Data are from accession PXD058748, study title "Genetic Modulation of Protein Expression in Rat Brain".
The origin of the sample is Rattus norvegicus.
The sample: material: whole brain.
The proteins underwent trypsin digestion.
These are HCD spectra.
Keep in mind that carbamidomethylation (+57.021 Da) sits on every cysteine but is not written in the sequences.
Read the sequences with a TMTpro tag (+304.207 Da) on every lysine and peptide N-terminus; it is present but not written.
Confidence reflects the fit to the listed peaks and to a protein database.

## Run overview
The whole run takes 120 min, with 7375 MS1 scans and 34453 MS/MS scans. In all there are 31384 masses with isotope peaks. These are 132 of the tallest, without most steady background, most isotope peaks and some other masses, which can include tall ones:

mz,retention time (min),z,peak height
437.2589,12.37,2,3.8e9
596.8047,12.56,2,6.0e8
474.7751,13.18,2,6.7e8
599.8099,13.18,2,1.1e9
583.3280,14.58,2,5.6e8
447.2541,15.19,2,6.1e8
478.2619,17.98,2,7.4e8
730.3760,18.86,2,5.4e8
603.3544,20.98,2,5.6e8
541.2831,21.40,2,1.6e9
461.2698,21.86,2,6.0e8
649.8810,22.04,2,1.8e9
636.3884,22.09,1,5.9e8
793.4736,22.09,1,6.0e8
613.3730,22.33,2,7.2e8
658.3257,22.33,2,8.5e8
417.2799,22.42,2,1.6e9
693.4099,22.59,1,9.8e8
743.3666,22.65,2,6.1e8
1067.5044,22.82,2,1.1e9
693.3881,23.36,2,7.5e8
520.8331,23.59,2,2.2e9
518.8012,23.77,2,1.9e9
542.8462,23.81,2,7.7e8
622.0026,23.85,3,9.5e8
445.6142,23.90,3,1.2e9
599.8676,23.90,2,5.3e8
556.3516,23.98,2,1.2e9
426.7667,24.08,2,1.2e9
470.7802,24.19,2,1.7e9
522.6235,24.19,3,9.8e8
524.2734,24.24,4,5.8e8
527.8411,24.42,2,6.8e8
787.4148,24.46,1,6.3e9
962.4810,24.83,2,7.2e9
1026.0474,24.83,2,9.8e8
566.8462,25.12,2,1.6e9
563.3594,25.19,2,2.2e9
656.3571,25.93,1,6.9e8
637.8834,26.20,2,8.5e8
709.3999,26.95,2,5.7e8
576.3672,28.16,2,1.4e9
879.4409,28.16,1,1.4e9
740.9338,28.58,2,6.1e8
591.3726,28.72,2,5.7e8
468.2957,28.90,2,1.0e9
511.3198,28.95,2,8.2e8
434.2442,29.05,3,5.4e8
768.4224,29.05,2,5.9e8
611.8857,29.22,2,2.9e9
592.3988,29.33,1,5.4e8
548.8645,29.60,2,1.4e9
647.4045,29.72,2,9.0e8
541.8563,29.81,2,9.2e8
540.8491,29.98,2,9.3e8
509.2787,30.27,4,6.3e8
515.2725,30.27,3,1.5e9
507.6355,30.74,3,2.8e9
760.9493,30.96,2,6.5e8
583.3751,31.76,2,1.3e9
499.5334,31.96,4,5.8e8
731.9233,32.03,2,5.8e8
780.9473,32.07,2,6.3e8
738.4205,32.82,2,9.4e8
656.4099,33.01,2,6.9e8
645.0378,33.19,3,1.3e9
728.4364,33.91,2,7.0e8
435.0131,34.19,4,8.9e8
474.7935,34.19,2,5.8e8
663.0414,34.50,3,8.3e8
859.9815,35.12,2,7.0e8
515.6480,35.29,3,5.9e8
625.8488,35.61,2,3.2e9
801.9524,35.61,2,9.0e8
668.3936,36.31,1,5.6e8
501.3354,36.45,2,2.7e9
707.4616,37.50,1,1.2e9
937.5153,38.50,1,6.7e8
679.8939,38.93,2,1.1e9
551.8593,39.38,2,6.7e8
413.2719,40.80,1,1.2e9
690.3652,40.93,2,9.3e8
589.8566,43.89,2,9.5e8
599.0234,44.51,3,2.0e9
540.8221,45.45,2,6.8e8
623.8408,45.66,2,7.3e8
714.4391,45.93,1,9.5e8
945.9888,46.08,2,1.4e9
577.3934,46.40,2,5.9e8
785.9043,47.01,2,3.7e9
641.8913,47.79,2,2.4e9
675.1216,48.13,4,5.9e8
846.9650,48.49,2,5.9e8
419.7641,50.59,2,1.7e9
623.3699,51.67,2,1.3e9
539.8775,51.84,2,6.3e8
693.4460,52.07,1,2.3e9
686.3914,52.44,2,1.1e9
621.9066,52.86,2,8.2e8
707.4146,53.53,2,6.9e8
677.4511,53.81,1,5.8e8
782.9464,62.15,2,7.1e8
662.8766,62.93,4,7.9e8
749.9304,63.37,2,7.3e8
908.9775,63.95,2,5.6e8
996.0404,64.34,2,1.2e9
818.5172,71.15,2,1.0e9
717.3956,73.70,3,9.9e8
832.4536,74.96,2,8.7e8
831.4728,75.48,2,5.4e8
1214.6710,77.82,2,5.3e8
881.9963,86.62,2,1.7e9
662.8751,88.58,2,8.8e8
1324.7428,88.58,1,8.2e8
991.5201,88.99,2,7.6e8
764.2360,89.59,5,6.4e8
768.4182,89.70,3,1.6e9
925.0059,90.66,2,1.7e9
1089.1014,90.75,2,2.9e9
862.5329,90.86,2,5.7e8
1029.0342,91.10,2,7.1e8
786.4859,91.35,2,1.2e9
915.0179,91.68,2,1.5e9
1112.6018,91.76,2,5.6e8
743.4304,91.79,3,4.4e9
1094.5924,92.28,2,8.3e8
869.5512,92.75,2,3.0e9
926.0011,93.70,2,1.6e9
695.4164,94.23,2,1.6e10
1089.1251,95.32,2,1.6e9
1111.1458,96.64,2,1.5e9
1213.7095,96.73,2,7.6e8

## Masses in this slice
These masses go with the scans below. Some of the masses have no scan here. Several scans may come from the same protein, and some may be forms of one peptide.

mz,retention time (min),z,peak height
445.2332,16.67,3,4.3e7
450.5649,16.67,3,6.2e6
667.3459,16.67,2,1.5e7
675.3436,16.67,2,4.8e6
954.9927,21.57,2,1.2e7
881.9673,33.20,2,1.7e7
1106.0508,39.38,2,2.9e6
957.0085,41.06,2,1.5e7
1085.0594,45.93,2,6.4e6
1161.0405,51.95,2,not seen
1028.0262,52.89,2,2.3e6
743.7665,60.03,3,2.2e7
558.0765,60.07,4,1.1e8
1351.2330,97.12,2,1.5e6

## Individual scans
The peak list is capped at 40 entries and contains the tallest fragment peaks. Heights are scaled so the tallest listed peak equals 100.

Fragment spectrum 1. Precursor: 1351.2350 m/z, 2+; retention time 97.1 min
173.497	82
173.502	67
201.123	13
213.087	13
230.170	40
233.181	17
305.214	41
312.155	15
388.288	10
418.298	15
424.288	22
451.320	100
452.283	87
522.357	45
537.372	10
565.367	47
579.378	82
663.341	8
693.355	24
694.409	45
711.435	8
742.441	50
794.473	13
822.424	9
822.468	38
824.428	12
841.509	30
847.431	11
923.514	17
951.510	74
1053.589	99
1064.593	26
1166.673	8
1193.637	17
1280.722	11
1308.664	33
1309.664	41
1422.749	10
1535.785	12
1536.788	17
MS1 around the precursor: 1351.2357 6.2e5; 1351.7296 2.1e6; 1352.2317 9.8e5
Top hit: FLEQELEDINIPDVYGAK [firm]
Protein: Phospholipid transfer protein (Pltp, E9PSP1)
Fragment ions: y1+ at 451.320, y2+ at 522.357, y3+ at 579.378, y4+ at 742.441, y5+ at 841.509, y7+ at 1053.589, y8+ at 1166.673, y9+ at 1280.722, b1+ at 452.283, b2+ at 565.367, b3+ at 694.409, b4+ at 822.468, b5+ at 951.510, b6+ at 1064.593, b7+ at 1193.637, b8+ at 1308.664, b10+ at 1535.785, a1+ at 424.288, a2+ at 537.372, a4+ at 794.473, a5+ at 923.514, int. PD at 213.087, int. PDV at 312.155, tag ion at 305.214, b8+ 13C at 1309.664, b10+ 13C at 1536.788

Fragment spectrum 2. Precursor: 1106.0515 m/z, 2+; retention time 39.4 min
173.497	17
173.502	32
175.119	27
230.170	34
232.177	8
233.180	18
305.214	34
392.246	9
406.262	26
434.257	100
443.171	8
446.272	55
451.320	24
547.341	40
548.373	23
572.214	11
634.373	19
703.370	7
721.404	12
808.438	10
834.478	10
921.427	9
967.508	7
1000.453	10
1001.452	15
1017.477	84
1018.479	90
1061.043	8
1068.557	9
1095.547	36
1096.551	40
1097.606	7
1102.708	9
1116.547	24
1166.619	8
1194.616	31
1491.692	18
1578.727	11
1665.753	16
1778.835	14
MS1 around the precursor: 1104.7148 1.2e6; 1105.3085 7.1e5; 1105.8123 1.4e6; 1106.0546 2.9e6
Top hit: ELSSSGTEVPGCQEGLTR [firm]
Protein: E3 ubiquitin-protein ligase BRE1B (Rnf40, Q8CJB9)
Fragment ions: y1+ at 175.119, y4+ at 446.272, y6+ at 703.370, y9+ at 1017.477, y10+ at 1116.547, b1+ at 434.257, b2+ at 547.341, b3+ at 634.373, b4+ at 721.404, b5+ at 808.438, b8+ at 1095.547, b9+ at 1194.616, y9-NH3+ at 1000.453, a1+ at 406.262, a9+ at 1166.619, int. PGCQ at 443.171, int. PGCQE at 572.214, tag ion at 305.214, y9+ 13C at 1018.479, b8+ 13C at 1096.551

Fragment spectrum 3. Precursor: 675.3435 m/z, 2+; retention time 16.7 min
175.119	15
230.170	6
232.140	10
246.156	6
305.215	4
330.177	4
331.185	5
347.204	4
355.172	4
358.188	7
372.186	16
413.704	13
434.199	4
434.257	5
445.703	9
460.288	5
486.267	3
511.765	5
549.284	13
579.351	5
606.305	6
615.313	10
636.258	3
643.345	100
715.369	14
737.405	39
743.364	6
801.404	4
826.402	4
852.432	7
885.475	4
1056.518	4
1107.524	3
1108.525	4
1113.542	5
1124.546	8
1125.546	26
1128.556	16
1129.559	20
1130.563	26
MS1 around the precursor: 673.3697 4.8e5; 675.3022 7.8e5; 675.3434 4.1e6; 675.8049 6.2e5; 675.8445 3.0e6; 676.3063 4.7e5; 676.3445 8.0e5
Top hit: EDGHM[Oxidation]ITAR [firm]
Protein: Mitochondrial amidoxime reducing component 2 (Mtarc2, O88994)
Fragment ions: y1+ at 175.119, y2+ at 246.156, y3+ at 347.204, y4+ at 460.288, y7+ at 801.404, b1+ at 434.257, b2+ at 549.284, b3+ at 606.305, b4+ at 743.364, b4++ at 372.186, b5++ at 445.703, y3-NH3+ at 330.177, y7-CH4SO+ at 737.405, y8-CH4SO+ at 852.432, b5-CH4SO+ at 826.402, a4+ at 715.369, prec-CH4SO++ at 643.345, tag ion at 305.215

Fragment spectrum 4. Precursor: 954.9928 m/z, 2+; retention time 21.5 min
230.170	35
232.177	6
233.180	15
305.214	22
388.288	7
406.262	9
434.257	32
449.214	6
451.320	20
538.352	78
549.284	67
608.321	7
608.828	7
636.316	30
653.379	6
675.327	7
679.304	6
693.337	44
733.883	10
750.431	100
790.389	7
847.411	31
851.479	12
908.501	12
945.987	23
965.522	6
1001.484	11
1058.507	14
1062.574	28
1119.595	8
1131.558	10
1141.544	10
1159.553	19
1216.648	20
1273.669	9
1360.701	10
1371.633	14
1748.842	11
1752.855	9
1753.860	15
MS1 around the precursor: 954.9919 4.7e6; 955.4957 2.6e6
Top hit: EDSGPGPGGTPDSK [firm]
Protein: E3 ubiquitin-protein ligase BRE1B (Rnf40, Q8CJB9)
Fragment ions: y1+ at 451.320, y2+ at 538.352, y3+ at 653.379, y4+ at 750.431, y5+ at 851.479, y6+ at 908.501, y7+ at 965.522, y8+ at 1062.574, y9+ at 1119.595, y10+ at 1216.648, y10++ at 608.828, y11+ at 1273.669, y12+ at 1360.701, b1+ at 434.257, b2+ at 549.284, b3+ at 636.316, b4+ at 693.337, b5+ at 790.389, b6+ at 847.411, b8+ at 1001.484, b9+ at 1058.507, b10+ at 1159.553, b12+ at 1371.633, b4-H2O+ at 675.327, b10-H2O+ at 1141.544, a1+ at 406.262, a3+ at 608.321, a10+ at 1131.558, prec-H2O++ at 945.987, tag ion at 305.214

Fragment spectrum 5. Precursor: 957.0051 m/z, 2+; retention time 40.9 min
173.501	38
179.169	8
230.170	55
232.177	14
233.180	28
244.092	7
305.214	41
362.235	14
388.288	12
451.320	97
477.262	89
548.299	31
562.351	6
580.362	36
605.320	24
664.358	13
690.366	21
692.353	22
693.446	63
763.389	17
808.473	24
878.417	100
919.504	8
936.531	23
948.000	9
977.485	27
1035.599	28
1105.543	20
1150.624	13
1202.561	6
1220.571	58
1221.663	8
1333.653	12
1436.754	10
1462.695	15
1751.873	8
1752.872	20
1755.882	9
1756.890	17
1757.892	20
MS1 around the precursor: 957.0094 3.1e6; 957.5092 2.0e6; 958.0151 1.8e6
Top hit: GDAGSADVQDLEK [firm]
Protein: Signal recognition particle receptor subunit beta (Q7TP24)
Fragment ions: y1+ at 451.320, y2+ at 580.362, y3+ at 693.446, y4+ at 808.473, y5+ at 936.531, y6+ at 1035.599, y7+ at 1150.624, y8+ at 1221.663, y11+ at 1436.754, b1+ at 362.235, b2+ at 477.262, b3+ at 548.299, b4+ at 605.320, b5+ at 692.353, b6+ at 763.389, b7+ at 878.417, b8+ at 977.485, b9+ at 1105.543, b10+ at 1220.571, b11+ at 1333.653, b12+ at 1462.695, y2-H2O+ at 562.351, y5-NH3+ at 919.504, b10-H2O+ at 1202.561, a5+ at 664.358, prec-H2O++ at 948.000, int. QD at 244.092, tag ion at 305.214

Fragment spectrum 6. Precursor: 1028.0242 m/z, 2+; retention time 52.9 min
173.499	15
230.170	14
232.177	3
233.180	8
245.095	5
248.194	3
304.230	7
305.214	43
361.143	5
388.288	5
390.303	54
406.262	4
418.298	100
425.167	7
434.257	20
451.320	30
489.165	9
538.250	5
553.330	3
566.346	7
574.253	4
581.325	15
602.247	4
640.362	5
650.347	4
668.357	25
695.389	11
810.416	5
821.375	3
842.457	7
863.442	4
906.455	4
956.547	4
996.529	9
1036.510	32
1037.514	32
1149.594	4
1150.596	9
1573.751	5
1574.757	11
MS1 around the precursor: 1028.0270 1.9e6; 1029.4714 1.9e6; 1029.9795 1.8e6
Top hit: IPM[Oxidation]EDIPEDEDK [firm]
Protein: 1-acyl-sn-glycerol-3-phosphate acyltransferase delta (Agpat4, Q924S1)
Fragment ions: y1+ at 451.320, y2+ at 566.346, y3+ at 695.389, y4+ at 810.416, y6+ at 1036.510, y7+ at 1149.594, b1+ at 418.298, b5+ at 906.455, y11-CH4SO+ at 1573.751, b5-CH4SO+ at 842.457, a1+ at 390.303, int. PM[Oxidation] at 245.095, int. PM[Oxidation]ED at 489.165, int. PM[Oxidation]EDI at 602.247, tag ion at 305.214, y6+ 13C at 1037.514

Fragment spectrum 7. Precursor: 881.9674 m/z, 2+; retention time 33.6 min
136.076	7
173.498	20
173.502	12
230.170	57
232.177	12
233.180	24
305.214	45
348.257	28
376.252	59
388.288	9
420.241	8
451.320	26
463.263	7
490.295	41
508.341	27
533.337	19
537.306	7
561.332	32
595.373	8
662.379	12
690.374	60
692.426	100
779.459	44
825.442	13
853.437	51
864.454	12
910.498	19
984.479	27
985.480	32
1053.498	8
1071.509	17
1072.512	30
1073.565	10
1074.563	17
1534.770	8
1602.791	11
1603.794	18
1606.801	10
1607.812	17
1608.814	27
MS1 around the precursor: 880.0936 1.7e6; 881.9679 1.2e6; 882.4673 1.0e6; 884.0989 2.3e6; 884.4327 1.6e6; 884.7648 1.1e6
Top hit: ANAEYMSPSGK [firm]
Protein: Metaxin-2 (Mtx2, F7FAZ7)
Fragment ions: y1+ at 451.320, y2+ at 508.341, y3+ at 595.373, y4+ at 692.426, y5+ at 779.459, y6+ at 910.498, y7+ at 1073.565, b1+ at 376.252, b2+ at 490.295, b3+ at 561.332, b4+ at 690.374, b5+ at 853.437, b6+ at 984.479, b7+ at 1071.509, b7-H2O+ at 1053.498, a1+ at 348.257, a3+ at 533.337, a4+ at 662.379, a5+ at 825.442, Imm-Y at 136.076, tag ion at 305.214, b6+ 13C at 985.480

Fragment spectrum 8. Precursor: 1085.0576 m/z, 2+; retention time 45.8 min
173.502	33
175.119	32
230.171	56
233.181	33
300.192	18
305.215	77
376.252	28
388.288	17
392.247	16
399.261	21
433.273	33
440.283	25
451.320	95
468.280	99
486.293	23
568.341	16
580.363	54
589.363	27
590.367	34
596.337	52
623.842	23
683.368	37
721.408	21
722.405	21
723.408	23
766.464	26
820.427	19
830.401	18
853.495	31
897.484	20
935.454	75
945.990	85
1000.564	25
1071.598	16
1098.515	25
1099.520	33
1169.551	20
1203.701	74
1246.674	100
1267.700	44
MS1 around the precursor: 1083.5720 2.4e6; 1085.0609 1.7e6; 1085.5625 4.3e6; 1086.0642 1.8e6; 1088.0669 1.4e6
Top hit: YQSHDYAFSSVEK [firm]
Protein: Prenylcysteine oxidase 1 (Pcyox1, Q99ML5)
Fragment ions: y1+ at 451.320, y2+ at 580.363, y4+ at 766.464, y5+ at 853.495, y6+ at 1000.564, y7+ at 1071.598, b1+ at 468.280, b2+ at 596.337, b3+ at 683.368, b4+ at 820.427, b5+ at 935.454, b6+ at 1098.515, b7+ at 1169.551, a1+ at 440.283, a2+ at 568.341, tag ion at 305.215, b6+ 13C at 1099.520

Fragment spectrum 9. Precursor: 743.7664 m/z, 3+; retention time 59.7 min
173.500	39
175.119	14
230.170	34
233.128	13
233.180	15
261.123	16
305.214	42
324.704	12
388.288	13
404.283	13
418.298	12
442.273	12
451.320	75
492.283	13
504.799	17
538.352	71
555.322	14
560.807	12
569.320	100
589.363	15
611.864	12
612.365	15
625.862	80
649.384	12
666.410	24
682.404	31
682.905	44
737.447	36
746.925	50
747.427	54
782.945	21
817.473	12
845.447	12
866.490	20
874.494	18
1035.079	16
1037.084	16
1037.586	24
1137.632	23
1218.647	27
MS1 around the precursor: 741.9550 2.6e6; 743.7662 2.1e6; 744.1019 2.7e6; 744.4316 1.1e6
Top hit: HRPEALELLEAQSK [firm]
Protein: Kv channel-interacting protein 4 (Kcnip4, Q99MG9)
Fragment ions: y1+ at 451.320, y2+ at 538.352, y3+ at 666.410, y4+ at 737.447, y5+ at 866.490, b1+ at 442.273, b6++ at 504.799, b7+ at 1137.632, b7++ at 569.320, b8++ at 625.862, b9++ at 682.404, b10++ at 746.925, y3-NH3+ at 649.384, y3-H2O++ at 324.704, b7-NH3++ at 560.807, tag ion at 305.214, b9++ 13C at 682.905, b10++ 13C at 747.427

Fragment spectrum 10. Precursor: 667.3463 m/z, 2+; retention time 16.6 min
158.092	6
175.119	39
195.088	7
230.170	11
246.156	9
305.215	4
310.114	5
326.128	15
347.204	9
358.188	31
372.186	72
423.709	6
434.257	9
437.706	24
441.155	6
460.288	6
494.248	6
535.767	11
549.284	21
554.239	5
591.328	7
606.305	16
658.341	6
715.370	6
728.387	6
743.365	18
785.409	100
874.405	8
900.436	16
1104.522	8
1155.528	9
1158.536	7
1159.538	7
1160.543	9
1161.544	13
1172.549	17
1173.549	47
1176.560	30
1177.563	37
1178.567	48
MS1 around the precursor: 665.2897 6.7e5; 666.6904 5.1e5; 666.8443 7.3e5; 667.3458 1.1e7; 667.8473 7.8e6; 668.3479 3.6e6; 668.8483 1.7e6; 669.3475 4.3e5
Relative to scan 3, the neutral mass is about 15.99 Da lighter. Shared peaks include scan 3's b2+, b3+, b4+, b4++, y1+, y2+, y3+ and y4+. Moved by the same mass, divided by the ion's charge: scan 3's b5++ to 437.706, y7+ to 785.409.
Top hit: EDGHMITAR [firm]
Protein: Mitochondrial amidoxime reducing component 2 (Mtarc2, O88994)
Fragment ions: y1+ at 175.119, y2+ at 246.156, y3+ at 347.204, y4+ at 460.288, y5+ at 591.328, y6+ at 728.387, y7+ at 785.409, y8+ at 900.436, b1+ at 434.257, b2+ at 549.284, b3+ at 606.305, b4+ at 743.365, b4++ at 372.186, b5+ at 874.405, b5++ at 437.706, b6++ at 494.248, y1-NH3+ at 158.092, b7-H2O++ at 535.767, a4+ at 715.370, prec-H2O++ at 658.341, int. GH at 195.088, int. DGH at 310.114, int. GHM at 326.128, int. DGHM at 441.155, tag ion at 305.215

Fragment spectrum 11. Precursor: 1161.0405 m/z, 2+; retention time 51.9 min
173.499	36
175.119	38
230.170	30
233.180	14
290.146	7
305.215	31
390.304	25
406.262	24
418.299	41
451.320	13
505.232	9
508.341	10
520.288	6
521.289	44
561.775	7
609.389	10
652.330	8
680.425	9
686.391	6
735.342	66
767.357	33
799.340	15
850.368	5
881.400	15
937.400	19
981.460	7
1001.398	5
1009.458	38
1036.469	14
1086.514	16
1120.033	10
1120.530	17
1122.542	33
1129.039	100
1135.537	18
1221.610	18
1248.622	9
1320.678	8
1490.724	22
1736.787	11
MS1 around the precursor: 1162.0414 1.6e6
Top hit: TDMDNQIVVSDYAQM[Oxidation]DR [firm]
Protein: T-complex protein 1 subunit delta (Cct4, Q7TPB1)
Fragment ions: y1+ at 175.119, y2+ at 290.146, y6+ at 799.340, y8+ at 1001.398, b1+ at 406.262, b2+ at 521.289, b3+ at 652.330, b4+ at 767.357, b5+ at 881.400, b6+ at 1009.458, b7+ at 1122.542, b8+ at 1221.610, b9+ at 1320.678, y6-CH4SO+ at 735.342, y7-CH4SO+ at 850.368, y8-CH4SO+ at 937.400, y9-CH4SO+ at 1036.469, y10-CH4SO+ at 1135.537, y11-CH4SO+ at 1248.622, y13-CH4SO+ at 1490.724, y15-CH4SO+ at 1736.787, a6+ at 981.460, prec-CH4SO++ at 1129.039, tag ion at 305.215

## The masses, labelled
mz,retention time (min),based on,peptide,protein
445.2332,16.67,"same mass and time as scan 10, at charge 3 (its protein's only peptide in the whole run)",EDGHMITAR,Mtarc2 (rests on one peptide)
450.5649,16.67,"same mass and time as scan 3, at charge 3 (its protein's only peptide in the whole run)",EDGHM[Oxidation]ITAR,Mtarc2 (rests on one peptide)
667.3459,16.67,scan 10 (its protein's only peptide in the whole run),EDGHMITAR,Mtarc2 (rests on one peptide)
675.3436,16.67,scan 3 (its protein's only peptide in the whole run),EDGHM[Oxidation]ITAR,Mtarc2 (rests on one peptide)
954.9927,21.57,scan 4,EDSGPGPGGTPDSK,Rnf40
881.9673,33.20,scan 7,ANAEYMSPSGK,Mtx2
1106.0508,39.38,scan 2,ELSSSGTEVPGCQEGLTR,Rnf40
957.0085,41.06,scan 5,GDAGSADVQDLEK,Signal recognition particle receptor subunit beta (Q7TP24)
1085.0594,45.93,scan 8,YQSHDYAFSSVEK,Pcyox1
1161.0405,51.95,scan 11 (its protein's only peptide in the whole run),TDMDNQIVVSDYAQM[Oxidation]DR,Cct4 (rests on one peptide)
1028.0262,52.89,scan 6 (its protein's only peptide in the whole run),IPM[Oxidation]EDIPEDEDK,Agpat4 (rests on one peptide)
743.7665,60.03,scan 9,HRPEALELLEAQSK,Kcnip4
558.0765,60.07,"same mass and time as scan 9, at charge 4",HRPEALELLEAQSK,Kcnip4
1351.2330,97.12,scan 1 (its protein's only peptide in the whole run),FLEQELEDINIPDVYGAK,Pltp (rests on one peptide)

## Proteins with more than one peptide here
- Scans 2 and 4: 2 peptides of E3 ubiquitin-protein ligase BRE1B (Rnf40, Q8CJB9). These scans cover residues 117-134 and 549-562 of its 1002 residues.